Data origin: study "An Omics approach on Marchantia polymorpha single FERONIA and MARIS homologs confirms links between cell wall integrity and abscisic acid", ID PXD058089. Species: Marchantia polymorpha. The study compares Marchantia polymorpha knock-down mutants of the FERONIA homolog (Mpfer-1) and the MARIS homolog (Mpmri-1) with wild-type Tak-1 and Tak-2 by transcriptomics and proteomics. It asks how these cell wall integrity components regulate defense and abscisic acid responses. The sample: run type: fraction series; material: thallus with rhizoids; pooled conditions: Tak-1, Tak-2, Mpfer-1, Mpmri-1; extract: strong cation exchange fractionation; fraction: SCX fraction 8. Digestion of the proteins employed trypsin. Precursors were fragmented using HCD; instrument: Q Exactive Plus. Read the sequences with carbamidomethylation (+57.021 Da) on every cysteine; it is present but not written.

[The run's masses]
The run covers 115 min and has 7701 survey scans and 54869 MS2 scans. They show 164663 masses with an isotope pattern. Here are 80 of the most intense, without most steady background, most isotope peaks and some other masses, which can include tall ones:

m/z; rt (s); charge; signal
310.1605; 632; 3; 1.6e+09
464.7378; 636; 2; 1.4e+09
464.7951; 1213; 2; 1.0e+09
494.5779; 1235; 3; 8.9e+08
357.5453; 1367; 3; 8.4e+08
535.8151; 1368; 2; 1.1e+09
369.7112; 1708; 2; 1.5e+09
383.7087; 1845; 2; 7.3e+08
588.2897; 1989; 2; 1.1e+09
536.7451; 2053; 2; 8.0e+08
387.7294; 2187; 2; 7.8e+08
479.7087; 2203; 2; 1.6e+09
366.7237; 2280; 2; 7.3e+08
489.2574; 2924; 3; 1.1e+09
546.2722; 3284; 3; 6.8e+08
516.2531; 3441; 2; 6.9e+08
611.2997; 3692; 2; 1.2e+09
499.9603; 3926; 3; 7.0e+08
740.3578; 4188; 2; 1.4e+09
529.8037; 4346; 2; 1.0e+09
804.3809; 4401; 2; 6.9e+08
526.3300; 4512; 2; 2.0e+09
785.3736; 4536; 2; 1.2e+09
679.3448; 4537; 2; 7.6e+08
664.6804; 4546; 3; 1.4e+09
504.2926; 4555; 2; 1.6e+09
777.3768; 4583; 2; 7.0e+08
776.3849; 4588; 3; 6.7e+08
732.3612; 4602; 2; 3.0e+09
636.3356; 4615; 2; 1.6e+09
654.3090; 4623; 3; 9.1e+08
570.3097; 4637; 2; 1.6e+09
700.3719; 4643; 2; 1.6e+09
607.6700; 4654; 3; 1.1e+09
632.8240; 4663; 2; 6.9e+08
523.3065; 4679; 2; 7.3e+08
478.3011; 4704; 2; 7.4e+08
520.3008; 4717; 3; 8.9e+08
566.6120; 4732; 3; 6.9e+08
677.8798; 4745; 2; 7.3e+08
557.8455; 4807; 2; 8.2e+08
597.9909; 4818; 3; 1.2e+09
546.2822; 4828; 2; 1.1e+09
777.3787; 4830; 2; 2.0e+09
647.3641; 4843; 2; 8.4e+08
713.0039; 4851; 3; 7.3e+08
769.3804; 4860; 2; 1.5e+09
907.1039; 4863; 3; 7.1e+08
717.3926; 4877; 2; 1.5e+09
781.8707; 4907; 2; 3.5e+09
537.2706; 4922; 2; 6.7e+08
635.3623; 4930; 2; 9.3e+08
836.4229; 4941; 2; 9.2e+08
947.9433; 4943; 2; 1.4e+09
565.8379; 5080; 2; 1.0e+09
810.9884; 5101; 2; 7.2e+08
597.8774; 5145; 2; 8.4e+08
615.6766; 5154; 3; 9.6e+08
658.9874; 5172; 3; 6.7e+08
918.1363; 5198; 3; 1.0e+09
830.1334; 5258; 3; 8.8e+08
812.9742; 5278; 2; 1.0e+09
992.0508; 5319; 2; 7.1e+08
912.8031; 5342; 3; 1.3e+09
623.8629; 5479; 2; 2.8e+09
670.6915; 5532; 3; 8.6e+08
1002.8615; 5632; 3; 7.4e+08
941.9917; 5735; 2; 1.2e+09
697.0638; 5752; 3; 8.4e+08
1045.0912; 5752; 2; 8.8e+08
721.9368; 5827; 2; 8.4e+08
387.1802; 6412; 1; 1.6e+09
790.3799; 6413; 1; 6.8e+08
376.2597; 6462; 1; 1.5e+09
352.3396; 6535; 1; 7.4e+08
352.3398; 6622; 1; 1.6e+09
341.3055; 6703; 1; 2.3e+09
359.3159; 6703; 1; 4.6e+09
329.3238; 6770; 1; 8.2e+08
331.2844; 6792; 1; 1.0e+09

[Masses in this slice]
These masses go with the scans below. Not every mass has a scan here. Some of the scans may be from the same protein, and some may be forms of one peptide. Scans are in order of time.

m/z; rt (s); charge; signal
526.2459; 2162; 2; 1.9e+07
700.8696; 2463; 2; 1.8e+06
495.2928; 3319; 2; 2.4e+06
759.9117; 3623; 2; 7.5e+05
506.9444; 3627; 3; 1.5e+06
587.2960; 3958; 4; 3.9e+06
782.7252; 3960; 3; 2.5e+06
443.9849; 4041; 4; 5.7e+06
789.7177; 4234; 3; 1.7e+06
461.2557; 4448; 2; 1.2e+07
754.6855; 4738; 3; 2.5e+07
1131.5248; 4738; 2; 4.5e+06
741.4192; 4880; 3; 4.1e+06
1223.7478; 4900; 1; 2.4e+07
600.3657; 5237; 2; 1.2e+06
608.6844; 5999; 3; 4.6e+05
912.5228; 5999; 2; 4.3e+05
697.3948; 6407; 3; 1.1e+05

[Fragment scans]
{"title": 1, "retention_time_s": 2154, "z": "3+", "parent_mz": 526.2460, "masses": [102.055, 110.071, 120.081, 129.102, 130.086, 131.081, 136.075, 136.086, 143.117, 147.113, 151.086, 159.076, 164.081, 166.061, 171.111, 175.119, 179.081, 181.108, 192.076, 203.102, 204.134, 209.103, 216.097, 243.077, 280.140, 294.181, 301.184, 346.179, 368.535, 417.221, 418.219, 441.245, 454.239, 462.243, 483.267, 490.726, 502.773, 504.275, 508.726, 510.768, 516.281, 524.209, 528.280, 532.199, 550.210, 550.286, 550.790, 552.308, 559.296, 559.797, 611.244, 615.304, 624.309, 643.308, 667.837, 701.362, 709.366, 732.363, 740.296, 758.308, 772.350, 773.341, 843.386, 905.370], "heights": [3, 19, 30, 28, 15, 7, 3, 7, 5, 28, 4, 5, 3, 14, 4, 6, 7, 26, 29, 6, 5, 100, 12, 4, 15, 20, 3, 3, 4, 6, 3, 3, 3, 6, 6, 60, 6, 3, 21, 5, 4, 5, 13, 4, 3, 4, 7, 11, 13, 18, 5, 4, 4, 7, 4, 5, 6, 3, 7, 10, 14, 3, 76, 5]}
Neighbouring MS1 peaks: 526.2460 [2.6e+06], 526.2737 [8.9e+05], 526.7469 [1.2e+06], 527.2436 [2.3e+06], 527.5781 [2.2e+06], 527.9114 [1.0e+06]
Call: unassigned

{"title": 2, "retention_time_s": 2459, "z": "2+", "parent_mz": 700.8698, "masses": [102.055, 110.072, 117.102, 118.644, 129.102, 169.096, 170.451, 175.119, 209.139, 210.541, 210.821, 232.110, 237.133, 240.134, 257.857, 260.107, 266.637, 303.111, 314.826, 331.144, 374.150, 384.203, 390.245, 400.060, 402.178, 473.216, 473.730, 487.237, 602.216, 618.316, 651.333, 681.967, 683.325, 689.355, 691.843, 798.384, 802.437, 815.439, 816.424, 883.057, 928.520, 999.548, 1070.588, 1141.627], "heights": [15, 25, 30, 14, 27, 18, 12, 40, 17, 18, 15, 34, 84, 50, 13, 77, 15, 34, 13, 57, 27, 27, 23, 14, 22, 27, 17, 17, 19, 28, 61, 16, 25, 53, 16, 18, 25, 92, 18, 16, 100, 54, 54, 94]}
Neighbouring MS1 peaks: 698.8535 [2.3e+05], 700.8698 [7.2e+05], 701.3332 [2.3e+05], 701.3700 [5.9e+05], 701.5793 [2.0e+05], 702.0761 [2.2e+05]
Call: VCAAALNPVDSKR
Match confidence: near certain, 99%
Protein: Enoyl reductase (ER) domain-containing protein (AXG93_4620s1650, A0A176VX20)
Explained peaks:
175.119 y1+
232.110 a2+
260.107 b2+
303.111 int. CAA
331.144 b3+
374.150 int. CAAA
390.245 y3+
402.178 b4+
473.216 b5+
651.333 y12++
683.325 b7-NH3+
815.439 y7+
928.520 y8+
999.548 y9+
1070.588 y10+
1141.627 y11+

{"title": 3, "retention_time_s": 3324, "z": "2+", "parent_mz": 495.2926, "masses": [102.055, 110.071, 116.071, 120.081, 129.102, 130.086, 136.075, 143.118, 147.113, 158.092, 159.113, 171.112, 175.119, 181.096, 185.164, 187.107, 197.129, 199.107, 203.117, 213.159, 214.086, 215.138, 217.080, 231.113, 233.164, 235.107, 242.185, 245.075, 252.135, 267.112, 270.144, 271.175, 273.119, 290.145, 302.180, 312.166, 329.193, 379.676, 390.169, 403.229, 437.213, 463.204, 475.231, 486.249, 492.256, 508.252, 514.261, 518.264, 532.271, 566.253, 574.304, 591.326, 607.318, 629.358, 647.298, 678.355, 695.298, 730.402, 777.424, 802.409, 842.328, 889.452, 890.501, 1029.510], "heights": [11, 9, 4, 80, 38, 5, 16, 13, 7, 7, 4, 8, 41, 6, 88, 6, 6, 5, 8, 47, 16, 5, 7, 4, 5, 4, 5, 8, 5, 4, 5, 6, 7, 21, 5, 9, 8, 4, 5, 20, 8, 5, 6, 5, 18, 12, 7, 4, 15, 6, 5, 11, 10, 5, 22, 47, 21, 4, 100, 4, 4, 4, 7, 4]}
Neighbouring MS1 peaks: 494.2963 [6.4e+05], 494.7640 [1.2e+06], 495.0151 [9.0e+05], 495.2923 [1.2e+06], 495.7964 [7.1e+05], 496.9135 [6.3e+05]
Call: VIVSVYGPR
Match confidence: near certain, 99%
Protein: Uncharacterized protein (AXG93_1160s1160, A0A176VLI4)
Explained peaks:
136.075 Y immonium
158.092 y1-NH3+
159.113 int. VS-CO
175.119 y1+
185.164 a2+
187.107 int. VS
213.159 b2+
312.166 y3-NH3+
329.193 y3+
475.231 y4-NH3+
492.256 y4+
591.326 y5+
678.355 y6+
777.424 y7+
890.501 y8+

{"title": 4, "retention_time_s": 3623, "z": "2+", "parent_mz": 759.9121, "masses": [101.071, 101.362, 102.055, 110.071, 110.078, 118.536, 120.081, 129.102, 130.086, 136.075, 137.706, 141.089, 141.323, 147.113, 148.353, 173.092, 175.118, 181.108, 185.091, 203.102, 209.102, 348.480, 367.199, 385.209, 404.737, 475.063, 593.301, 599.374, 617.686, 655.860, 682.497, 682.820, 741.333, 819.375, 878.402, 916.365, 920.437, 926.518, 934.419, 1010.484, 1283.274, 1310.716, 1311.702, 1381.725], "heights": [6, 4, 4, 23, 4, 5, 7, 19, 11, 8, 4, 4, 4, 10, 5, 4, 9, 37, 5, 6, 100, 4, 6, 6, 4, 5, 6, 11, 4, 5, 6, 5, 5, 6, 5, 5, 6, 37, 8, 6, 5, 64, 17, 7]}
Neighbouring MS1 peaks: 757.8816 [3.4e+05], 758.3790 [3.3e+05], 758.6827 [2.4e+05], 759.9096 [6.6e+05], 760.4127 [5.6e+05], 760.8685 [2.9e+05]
Call: HAPTSVPETPELLK
Match confidence: very likely, 90%
Protein: Uncharacterized protein (Mp_4g05140, A0AAF6B6J3)
Explained peaks:
102.055 E immonium
110.071 H immonium
129.102 y1-H2O+
130.086 y1-NH3+
147.113 y1+
181.108 a2+
209.102 b2+
385.209 int. PTSV
593.301 b6+
599.374 y5+
655.860 y12++
920.437 b9+
926.518 y8+
1310.716 y12+

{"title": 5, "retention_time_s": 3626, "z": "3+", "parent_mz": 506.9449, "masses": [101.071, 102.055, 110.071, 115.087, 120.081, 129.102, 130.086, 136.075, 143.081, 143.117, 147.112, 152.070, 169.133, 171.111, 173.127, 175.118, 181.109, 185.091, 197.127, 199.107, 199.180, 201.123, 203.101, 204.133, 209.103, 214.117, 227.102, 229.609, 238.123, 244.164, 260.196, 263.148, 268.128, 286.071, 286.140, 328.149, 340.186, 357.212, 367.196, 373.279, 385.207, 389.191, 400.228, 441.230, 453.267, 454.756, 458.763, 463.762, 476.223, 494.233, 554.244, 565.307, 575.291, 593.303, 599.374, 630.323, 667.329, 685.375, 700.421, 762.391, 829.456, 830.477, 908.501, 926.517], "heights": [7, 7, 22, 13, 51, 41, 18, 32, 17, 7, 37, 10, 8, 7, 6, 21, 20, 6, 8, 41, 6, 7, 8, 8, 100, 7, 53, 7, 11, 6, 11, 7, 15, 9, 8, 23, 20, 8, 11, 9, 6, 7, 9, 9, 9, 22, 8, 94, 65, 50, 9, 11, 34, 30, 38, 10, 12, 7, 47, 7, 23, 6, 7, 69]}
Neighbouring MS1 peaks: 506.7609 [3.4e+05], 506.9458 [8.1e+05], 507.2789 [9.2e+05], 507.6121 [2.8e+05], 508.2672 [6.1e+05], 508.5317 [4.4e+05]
The same neutral mass as scan 4, at another charge and at about the same time. Recurring here: scan 4's b2+, b6+, y1+, y5+ and y8+.
Call: HAPTSVPETPELLK
Match confidence: near certain, 99%
Protein: Uncharacterized protein (Mp_4g05140, A0AAF6B6J3)
Explained peaks:
102.055 E immonium
110.071 H immonium
129.102 y1-H2O+
130.086 y1-NH3+
147.112 y1+
169.133 int. VP-CO
171.111 int. PT-CO
181.109 a2+
197.127 int. VP
199.107 int. PT
209.103 b2+
227.102 int. PE
260.196 y2+
268.128 int. PTS-H2O
286.140 int. PTS
328.149 int. PET
340.186 int. PEL
373.279 y3+
385.207 int. PTSV
389.191 b4-H2O+
441.230 int. TPEL
453.267 int. PELL
454.756 y8-H2O++
463.762 y8++
476.223 b5-H2O+
494.233 b5+
554.244 int. PETPE
565.307 a6+
575.291 b6-H2O+
593.303 b6+
599.374 y5+
667.329 int. PETPEL
700.421 y6+
829.456 y7+
908.501 y8-H2O+
926.517 y8+

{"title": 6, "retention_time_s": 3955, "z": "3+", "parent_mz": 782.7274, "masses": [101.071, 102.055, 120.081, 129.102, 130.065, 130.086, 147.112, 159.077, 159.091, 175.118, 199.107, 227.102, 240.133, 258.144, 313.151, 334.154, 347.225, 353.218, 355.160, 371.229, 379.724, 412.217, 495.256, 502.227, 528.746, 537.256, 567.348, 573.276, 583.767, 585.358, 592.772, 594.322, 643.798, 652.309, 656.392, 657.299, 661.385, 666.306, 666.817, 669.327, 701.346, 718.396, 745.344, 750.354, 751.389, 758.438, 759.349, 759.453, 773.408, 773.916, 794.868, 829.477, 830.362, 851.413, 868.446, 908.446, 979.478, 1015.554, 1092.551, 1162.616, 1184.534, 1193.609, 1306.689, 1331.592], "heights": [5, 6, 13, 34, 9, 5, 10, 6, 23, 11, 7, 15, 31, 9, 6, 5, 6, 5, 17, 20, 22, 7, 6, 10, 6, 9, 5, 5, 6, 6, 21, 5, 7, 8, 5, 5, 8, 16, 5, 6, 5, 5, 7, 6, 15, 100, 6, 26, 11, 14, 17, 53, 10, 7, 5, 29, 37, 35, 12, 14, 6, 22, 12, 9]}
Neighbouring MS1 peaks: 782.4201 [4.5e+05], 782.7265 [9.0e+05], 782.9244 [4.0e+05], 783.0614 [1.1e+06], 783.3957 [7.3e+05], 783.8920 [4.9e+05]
Call: GEKKEEEPEQFWAPSQVTVK
Match confidence: very likely, 90%
Protein: Uncharacterized protein (AXG93_2508s1210, A0A176WDG1)
Explained peaks:
101.071 Q immonium
102.055 E immonium
120.081 F immonium
129.102 y1-H2O+
130.086 y1-NH3+
147.112 y1+
159.077 a2+
159.091 W immonium
199.107 int. EP-CO
227.102 int. EP
313.151 int. PSQ
334.154 int. FW
347.225 y3+
355.160 int. PEQ
379.724 y7++
412.217 int. PSQV
502.227 int. PEQF
528.746 b9++
583.767 b10-H2O++
592.772 b10++
657.299 b11-H2O++
661.385 y6+
666.306 b11++
701.346 b6+
750.354 b12-H2O++
758.438 y7+
759.349 b12++
794.868 b13++
829.477 y8+
1015.554 y9+
1162.616 y10+
1184.534 b10+
1331.592 b11+
Another precursor seems to contribute: EKITLAGGDEYIVR (2+), giving y1+ 175.118, b2+ 258.144, b3+ 371.229, b5+ 585.358, b6+ 656.392, y8+ 908.446, y9+ 979.478, y11+ 1193.609, y12+ 1306.689

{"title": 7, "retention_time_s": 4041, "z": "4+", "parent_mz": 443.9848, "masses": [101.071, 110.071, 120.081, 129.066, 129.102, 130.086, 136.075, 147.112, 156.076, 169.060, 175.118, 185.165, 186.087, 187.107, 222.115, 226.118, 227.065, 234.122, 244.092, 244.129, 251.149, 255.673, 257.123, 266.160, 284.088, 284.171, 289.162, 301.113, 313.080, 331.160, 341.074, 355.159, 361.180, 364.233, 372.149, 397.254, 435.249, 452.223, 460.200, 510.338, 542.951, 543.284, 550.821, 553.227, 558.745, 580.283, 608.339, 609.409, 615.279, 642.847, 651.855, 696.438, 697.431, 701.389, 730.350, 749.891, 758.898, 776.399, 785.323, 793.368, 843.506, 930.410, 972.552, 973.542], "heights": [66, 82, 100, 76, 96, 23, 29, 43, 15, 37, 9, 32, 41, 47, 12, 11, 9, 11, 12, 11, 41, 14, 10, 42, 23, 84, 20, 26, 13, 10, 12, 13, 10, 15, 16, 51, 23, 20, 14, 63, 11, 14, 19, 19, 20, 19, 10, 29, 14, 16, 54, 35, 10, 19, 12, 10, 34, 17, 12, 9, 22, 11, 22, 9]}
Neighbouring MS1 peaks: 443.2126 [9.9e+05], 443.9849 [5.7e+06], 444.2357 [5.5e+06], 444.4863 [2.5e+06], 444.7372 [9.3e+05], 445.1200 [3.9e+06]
Call: AGQDVSDKEFSVLLHK
Match confidence: near certain, 99%
Protein: Uncharacterized protein (AXG93_1160s1160, A0A176VLI4)
Explained peaks:
101.071 a2+
110.071 H immonium
120.081 F immonium
129.066 b2+
129.102 y1-H2O+
130.086 y1-NH3+
147.112 y1+
186.087 int. GQ
187.107 int. VS
244.092 int. QD
244.129 int. DK
251.149 int. LH
255.673 y4++
257.123 b3+
266.160 y2-H2O+
284.171 y2+
301.113 int. GQD
331.160 int. SDK
364.233 int. LLH
372.149 b4+
397.254 y3+
460.200 int. SDKE
510.338 y4+
550.821 y9++
608.339 y10++
609.409 y5+
642.847 y11-H2O++
651.855 y11++
696.438 y6+
701.389 y12++
749.891 y13-H2O++
758.898 y13++
843.506 y7+
930.410 b9+
972.552 y8+

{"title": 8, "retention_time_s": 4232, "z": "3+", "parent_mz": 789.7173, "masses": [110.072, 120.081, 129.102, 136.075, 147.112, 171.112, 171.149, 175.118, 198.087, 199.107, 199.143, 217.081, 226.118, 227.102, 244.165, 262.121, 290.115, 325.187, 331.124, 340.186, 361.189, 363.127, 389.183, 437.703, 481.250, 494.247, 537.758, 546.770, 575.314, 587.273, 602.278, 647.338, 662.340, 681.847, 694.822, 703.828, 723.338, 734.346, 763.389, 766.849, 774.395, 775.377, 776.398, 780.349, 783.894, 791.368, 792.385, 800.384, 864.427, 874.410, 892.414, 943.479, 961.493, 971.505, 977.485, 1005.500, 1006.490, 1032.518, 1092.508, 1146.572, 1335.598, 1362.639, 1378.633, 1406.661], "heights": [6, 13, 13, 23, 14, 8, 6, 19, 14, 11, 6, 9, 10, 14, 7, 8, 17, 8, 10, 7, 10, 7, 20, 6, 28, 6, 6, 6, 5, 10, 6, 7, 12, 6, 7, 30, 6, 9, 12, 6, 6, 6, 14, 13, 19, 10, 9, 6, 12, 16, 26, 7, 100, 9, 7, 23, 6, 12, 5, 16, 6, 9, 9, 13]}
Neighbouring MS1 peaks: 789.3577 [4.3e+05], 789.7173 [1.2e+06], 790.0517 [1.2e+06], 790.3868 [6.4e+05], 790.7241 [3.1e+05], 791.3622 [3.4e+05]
Call: RDVSEFGTISENAPTTSAELSR
Match confidence: near certain, 99%
Protein: Uncharacterized protein (Mp_4g05140, A0AAF6B6J3)
Explained peaks:
120.081 F immonium
171.112 int. PT-CO
175.118 y1+
199.107 int. PT
217.081 int. SE
331.124 int. SEN
437.703 b8-H2O++
481.250 y9++
494.247 b9-H2O++
537.758 b10-H2O++
546.770 b10++
575.314 y5+
587.273 b5+
602.278 b11-H2O++
662.340 y6+
694.822 b13-H2O++
703.828 b13++
734.346 b6+
763.389 y7+
791.368 b7+
864.427 y8+
874.410 b8-H2O+
892.414 b8+
943.479 y9-H2O+
961.493 y9+
1005.500 b9+
1032.518 y10+
1146.572 y11+
1335.598 b12+
1362.639 y13+
1406.661 b13+

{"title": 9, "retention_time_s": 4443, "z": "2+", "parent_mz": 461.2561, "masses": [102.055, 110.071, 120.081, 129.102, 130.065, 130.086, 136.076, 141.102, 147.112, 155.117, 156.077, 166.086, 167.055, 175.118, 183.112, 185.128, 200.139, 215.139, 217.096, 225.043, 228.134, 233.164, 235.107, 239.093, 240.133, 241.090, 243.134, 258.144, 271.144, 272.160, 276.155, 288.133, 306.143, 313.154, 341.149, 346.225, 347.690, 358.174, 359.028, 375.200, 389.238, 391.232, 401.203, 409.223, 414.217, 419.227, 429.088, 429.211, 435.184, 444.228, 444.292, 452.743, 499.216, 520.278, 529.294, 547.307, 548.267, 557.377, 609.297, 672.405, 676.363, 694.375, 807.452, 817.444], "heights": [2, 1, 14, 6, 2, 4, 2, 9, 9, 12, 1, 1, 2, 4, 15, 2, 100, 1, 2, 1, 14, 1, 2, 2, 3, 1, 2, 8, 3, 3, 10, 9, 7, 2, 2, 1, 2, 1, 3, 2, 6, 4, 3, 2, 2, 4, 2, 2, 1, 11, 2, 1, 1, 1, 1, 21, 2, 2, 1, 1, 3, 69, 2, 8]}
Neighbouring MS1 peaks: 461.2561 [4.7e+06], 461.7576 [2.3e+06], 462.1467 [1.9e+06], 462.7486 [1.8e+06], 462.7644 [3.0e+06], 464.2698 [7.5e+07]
Call: NIFSALEK
Match confidence: near certain, 99%
Protein: Uncharacterized protein (AXG93_2508s1210, A0A176WDG1)
Explained peaks:
102.055 E immonium
120.081 F immonium
129.102 y1-H2O+
130.086 y1-NH3+
147.112 y1+
185.128 int. AL
200.139 a2+
215.139 int. LE-CO
217.096 int. FS-H2O
228.134 b2+
235.107 int. FS
243.134 int. LE
258.144 y2-H2O+
272.160 int. SAL
276.155 y2+
288.133 int. FSA-H2O
306.143 int. FSA
347.690 y6++
358.174 b3-NH3+
375.200 b3+
389.238 y3+
401.203 int. SALE
419.227 int. IFSA
444.228 b4-H2O+
452.743 p-NH3++
529.294 y5-H2O+
547.307 y5+
676.363 y6-H2O+
694.375 y6+
807.452 y7+
Another precursor seems to contribute: HEQTLVDIGVLR (3+), giving y1+ 175.118, y4+ 444.292, y5+ 557.377, b5+ 609.297, y6+ 672.405

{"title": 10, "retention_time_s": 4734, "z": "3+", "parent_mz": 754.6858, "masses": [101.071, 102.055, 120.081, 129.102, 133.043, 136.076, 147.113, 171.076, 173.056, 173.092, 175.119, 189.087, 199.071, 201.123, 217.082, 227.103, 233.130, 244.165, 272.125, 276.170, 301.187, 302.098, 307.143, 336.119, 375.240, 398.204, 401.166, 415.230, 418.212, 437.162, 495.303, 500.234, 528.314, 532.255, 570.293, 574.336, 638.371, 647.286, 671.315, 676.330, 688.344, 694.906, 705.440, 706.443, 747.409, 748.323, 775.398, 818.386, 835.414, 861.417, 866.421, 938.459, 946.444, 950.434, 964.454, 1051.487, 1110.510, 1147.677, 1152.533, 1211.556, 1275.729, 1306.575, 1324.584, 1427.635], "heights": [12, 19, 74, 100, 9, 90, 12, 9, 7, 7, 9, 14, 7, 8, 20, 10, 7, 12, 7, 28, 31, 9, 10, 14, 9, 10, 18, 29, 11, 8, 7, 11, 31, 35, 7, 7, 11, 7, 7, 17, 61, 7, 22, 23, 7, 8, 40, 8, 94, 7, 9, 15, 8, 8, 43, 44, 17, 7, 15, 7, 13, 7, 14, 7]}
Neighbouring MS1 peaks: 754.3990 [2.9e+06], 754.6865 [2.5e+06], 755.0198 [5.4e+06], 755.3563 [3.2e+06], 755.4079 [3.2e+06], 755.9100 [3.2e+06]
Call: FKVGDEVYGDTSEFCLNGPK
Match confidence: near certain, 99%
Protein: Enoyl reductase (ER) domain-containing protein (AXG93_4620s1650, A0A176VX20)
Explained peaks:
102.055 E immonium
120.081 F immonium
129.102 y1-H2O+
133.043 C(cam) immonium
136.076 Y immonium
147.113 y1+
171.076 int. TS-H2O
173.056 int. GD
189.087 int. TS
199.071 int. DT-H2O
217.082 int. DT
244.165 y2+
272.125 int. VGD
276.170 b2+
301.187 y3+
302.098 int. GDE
336.119 int. YGD
375.240 b3+
398.204 y4-NH3+
401.166 int. VGDE
415.230 y4+
418.212 y7++
528.314 y5+
671.315 y6-NH3+
676.330 b6+
688.344 y6+
775.398 b7+
818.386 y7-NH3+
835.414 y7+
938.459 b8+
946.444 y8-H2O+
964.454 y8+
1051.487 y9+
1110.510 b10+
1152.533 y10+
1211.556 b11+
1306.575 y12-H2O+
1324.584 y12+
1427.635 b13+

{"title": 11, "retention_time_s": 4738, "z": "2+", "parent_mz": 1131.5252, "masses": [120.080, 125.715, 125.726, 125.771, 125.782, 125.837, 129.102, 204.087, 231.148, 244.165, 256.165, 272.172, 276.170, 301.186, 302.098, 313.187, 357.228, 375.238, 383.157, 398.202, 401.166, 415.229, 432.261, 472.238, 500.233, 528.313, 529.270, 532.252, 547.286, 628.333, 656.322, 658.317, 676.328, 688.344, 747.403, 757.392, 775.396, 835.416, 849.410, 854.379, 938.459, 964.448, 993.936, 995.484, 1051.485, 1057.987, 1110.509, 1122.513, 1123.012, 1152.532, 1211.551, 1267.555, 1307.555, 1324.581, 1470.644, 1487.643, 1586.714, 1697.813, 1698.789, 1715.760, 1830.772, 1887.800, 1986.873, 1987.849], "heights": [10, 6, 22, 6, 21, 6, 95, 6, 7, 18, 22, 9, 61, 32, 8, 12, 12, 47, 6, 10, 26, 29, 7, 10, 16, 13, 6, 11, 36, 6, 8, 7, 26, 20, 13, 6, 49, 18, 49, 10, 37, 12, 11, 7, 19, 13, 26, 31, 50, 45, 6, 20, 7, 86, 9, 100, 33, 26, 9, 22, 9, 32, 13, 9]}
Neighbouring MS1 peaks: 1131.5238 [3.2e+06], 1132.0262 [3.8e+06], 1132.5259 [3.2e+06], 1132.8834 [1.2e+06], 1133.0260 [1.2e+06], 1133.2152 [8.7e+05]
The same neutral mass as scan 10, at another charge and at about the same time. Shared peaks include scan 10's y4+, y5+, y6+, y7+, y8+, y9+, y10+ and y12+.
Call: FKVGDEVYGDTSEFCLNGPK
Match confidence: near certain, 99%
Protein: Enoyl reductase (ER) domain-containing protein (AXG93_4620s1650, A0A176VX20)
Explained peaks:
120.080 F immonium
129.102 y1-H2O+
244.165 y2+
276.170 b2+
301.186 y3+
302.098 int. GDE
357.228 b3-H2O+
375.238 b3+
398.202 y4-NH3+
401.166 int. VGDE
415.229 y4+
432.261 b4+
528.313 y5+
547.286 b5+
658.317 b6-H2O+
676.328 b6+
688.344 y6+
747.403 a7+
757.392 b7-H2O+
775.396 b7+
835.416 y7+
938.459 b8+
964.448 y8+
993.936 y18++
995.484 b9+
1051.485 y9+
1057.987 y19++
1110.509 b10+
1122.513 p-H2O++
1123.012 p-NH3++
1152.532 y10+
1211.551 b11+
1267.555 y11+
1307.555 y12-NH3+
1324.581 y12+
1487.643 y13+
1586.714 y14+
1715.760 y15+
1830.772 y16+
1887.800 y17+
1986.873 y18+

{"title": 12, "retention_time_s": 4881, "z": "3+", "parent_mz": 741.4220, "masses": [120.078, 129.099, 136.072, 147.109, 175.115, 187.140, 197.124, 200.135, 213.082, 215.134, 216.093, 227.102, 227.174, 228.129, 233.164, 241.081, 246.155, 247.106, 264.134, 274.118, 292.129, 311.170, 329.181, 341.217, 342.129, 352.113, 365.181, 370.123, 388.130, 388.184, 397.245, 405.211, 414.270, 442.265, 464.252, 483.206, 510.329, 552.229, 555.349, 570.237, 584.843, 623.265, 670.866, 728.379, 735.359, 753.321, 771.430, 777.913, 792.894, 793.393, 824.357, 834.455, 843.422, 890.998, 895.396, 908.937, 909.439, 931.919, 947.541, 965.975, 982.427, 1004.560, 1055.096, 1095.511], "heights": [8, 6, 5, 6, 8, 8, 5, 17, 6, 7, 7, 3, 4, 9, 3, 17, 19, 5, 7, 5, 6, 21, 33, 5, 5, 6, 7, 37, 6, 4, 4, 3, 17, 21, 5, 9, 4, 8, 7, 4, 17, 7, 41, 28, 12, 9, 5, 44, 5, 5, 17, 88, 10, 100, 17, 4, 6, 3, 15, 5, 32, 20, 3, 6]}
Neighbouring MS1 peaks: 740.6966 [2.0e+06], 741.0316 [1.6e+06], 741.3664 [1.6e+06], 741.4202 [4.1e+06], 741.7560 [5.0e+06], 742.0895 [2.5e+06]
Call: LTNIILVDGDLQRPTVVEAR
Match confidence: near certain, 99%
Protein: Uncharacterized protein (Mp_4g05140, A0AAF6B6J3)
Explained peaks:
227.174 int. II
246.155 y2+
311.170 b3-H2O+
329.181 b3+
341.217 int. NII
397.245 int. PTVV
414.270 a4+
442.265 b4+
555.349 b5+
584.843 y10++
670.866 y12++
728.379 y13++
771.430 y7+
777.913 y14++
834.455 y15++
890.998 y16++
947.541 y17++
1004.560 y18++

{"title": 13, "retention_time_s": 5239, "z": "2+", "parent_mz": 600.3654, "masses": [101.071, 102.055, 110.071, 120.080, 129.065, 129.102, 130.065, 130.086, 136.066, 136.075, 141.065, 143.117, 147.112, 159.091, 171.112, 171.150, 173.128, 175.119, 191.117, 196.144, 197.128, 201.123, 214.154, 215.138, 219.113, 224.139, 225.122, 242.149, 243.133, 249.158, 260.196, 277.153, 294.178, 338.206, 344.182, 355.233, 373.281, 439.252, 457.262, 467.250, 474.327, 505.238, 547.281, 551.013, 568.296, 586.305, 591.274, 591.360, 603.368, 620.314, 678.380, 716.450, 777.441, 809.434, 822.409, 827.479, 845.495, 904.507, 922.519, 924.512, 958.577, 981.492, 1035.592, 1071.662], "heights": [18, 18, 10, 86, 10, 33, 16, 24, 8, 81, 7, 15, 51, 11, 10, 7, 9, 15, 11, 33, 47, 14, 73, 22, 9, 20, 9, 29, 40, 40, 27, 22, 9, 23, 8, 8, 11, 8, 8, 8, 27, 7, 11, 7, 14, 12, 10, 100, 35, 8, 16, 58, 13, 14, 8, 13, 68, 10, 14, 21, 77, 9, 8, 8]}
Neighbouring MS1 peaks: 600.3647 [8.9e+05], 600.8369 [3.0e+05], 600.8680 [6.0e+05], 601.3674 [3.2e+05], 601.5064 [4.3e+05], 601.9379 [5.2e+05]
Call: QLLELETLIK
Match confidence: near certain, 99%
Protein: Uncharacterized protein (Mp_4g05140, A0AAF6B6J3)
Explained peaks:
101.071 a1+
102.055 E immonium
129.102 y1-H2O+
130.086 y1-NH3+
147.112 y1+
197.128 int. TL-H2O
214.154 a2+
215.138 int. TL
224.139 b2-H2O+
225.122 b2-NH3+
242.149 b2+
243.133 int. LE
260.196 y2+
338.206 b3-NH3+
344.182 int. LET
355.233 b3+
373.281 y3+
457.262 int. LETL
467.250 b4-NH3+
474.327 y4+
591.360 p-H2O++
603.368 y5+
716.450 y6+
809.434 b7-H2O+
827.479 y7-H2O+
845.495 y7+
922.519 b8-H2O+
958.577 y8+
1071.662 y9+

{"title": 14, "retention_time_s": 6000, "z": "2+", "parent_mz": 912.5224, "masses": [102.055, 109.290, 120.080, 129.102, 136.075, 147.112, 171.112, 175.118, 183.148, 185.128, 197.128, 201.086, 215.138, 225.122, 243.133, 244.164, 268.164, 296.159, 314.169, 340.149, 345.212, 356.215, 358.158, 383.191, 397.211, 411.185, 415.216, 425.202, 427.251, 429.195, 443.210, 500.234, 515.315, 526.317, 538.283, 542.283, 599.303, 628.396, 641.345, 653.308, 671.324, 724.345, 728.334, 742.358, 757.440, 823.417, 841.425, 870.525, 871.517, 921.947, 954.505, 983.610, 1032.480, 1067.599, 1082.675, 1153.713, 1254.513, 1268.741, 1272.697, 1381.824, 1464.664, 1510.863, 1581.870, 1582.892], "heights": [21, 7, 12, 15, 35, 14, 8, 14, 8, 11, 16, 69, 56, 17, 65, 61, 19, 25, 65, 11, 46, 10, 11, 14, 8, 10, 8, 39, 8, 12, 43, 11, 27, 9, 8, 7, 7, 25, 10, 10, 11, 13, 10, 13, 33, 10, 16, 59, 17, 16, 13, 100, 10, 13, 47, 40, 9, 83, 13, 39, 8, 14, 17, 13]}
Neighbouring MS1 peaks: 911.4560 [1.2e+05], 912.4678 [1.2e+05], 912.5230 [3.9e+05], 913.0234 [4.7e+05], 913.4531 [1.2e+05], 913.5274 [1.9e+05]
Call: ELAELDAVLLELGLTPK
Match confidence: near certain, 99%
Protein: Uncharacterized protein (AXG93_2508s1210, A0A176WDG1)
Explained peaks:
102.055 a1+
129.102 y1-H2O+
147.112 y1+
171.112 int. AV
185.128 int. LA
201.086 int. AE
215.138 a2+
225.122 b2-H2O+
243.133 b2+
244.164 y2+
296.159 b3-H2O+
314.169 b3+
340.149 int. ELD-H2O
345.212 y3+
356.215 int. LLE
358.158 int. ELD
415.216 a4+
425.202 b4-H2O+
427.251 y8-NH3++
429.195 int. AELD
443.210 b4+
515.315 y5+
538.283 b5-H2O+
628.396 y6+
653.308 b6-H2O+
671.324 b6+
724.345 b7-H2O+
742.358 b7+
757.440 y7+
823.417 b8-H2O+
841.425 b8+
870.525 y8+
954.505 b9+
983.610 y9+
1067.599 b10+
1082.675 y10+
1153.713 y11+
1268.741 y12+
1381.824 y13+
1510.863 y14+

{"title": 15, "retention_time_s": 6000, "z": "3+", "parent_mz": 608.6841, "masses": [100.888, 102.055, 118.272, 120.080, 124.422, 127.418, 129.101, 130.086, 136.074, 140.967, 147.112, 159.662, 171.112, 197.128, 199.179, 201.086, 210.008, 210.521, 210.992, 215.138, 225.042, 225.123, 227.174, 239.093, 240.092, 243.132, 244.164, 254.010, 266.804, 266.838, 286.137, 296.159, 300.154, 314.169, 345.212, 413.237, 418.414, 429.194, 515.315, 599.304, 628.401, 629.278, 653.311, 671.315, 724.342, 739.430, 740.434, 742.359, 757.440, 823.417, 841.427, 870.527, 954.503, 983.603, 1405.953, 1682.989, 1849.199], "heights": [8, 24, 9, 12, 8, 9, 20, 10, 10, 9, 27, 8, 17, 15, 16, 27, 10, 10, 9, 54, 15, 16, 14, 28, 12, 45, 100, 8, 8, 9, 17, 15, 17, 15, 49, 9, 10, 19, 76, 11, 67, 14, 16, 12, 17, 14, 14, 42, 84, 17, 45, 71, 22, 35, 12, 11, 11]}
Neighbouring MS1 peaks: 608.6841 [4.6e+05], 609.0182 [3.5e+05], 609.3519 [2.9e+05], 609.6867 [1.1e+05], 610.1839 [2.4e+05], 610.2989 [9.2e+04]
The same neutral mass as scan 14, at another charge and at about the same time. The peaks in common include scan 14's y1+, y2+, y3+, y5+, y6+, y7+, y8+ and y9+.
Call: ELAELDAVLLELGLTPK
Match confidence: near certain, 99%
Protein: Uncharacterized protein (AXG93_2508s1210, A0A176WDG1)
Explained peaks:
102.055 a1+
129.101 y1-H2O+
130.086 y1-NH3+
147.112 y1+
171.112 int. AV
199.179 int. LL-CO
201.086 int. AE
215.138 a2+
225.123 b2-H2O+
227.174 int. LL
243.132 b2+
244.164 y2+
286.137 int. DAV
296.159 b3-H2O+
300.154 int. LDA
314.169 b3+
345.212 y3+
413.237 int. LELG
429.194 int. AELD
515.315 y5+
628.401 y6+
653.311 b6-H2O+
671.315 b6+
724.342 b7-H2O+
739.430 y7-H2O+
742.359 b7+
757.440 y7+
823.417 b8-H2O+
841.427 b8+
870.527 y8+
954.503 b9+
983.603 y9+

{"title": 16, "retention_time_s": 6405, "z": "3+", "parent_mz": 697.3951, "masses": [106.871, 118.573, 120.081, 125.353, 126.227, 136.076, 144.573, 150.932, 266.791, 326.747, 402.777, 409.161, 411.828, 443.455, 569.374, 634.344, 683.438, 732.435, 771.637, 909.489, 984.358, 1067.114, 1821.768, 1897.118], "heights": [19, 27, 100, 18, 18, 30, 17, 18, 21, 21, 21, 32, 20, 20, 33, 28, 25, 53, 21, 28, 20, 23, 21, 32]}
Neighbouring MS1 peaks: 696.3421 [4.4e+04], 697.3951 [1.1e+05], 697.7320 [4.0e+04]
Call: none found

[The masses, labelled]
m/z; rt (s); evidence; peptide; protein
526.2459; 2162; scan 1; unknown; -
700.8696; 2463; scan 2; VCAAALNPVDSKR; Enoyl reductase (ER) domain-containing protein (A0A176VX20)
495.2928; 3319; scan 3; VIVSVYGPR; Uncharacterized protein (A0A176VLI4)
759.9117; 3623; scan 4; HAPTSVPETPELLK; Uncharacterized protein (A0AAF6B6J3)
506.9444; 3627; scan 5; HAPTSVPETPELLK; Uncharacterized protein (A0AAF6B6J3)
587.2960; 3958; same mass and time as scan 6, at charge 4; GEKKEEEPEQFWAPSQVTVK; Uncharacterized protein (A0A176WDG1)
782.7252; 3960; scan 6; GEKKEEEPEQFWAPSQVTVK; Uncharacterized protein (A0A176WDG1)
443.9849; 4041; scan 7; AGQDVSDKEFSVLLHK; Uncharacterized protein (A0A176VLI4)
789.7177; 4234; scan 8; RDVSEFGTISENAPTTSAELSR; Uncharacterized protein (A0AAF6B6J3)
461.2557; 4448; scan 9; NIFSALEK; Uncharacterized protein (A0A176WDG1)
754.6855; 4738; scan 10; FKVGDEVYGDTSEFCLNGPK; Enoyl reductase (ER) domain-containing protein (A0A176VX20)
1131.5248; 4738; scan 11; FKVGDEVYGDTSEFCLNGPK; Enoyl reductase (ER) domain-containing protein (A0A176VX20)
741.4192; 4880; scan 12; LTNIILVDGDLQRPTVVEAR; Uncharacterized protein (A0AAF6B6J3)
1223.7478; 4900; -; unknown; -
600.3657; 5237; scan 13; QLLELETLIK; Uncharacterized protein (A0AAF6B6J3)
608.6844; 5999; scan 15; ELAELDAVLLELGLTPK; Uncharacterized protein (A0A176WDG1)
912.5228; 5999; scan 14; ELAELDAVLLELGLTPK; Uncharacterized protein (A0A176WDG1)
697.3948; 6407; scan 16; unknown; -

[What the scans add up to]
- Scans 2, 10 and 11: 2 peptides of Enoyl reductase (ER) domain-containing protein (AXG93_4620s1650, A0A176VX20). These scans cover residues 128-140 and 174-193 of its 401 residues.
- Scans 3 and 7: 2 peptides of Uncharacterized protein (AXG93_1160s1160, A0A176VLI4). These scans cover residues 51-59 and 90-105 of its 324 residues.
- Scans 4, 5, 8, 12 and 13: 4 peptides of Uncharacterized protein (Mp_4g05140, A0AAF6B6J3). These scans cover residues 841-860, 1022-1031, 1071-1084 and 1308-1329 of its 1420 residues.
- Scans 6, 9, 14 and 15: 3 peptides of Uncharacterized protein (AXG93_2508s1210, A0A176WDG1). These scans cover residues 19-26, 50-69 and 215-231 of its 375 residues.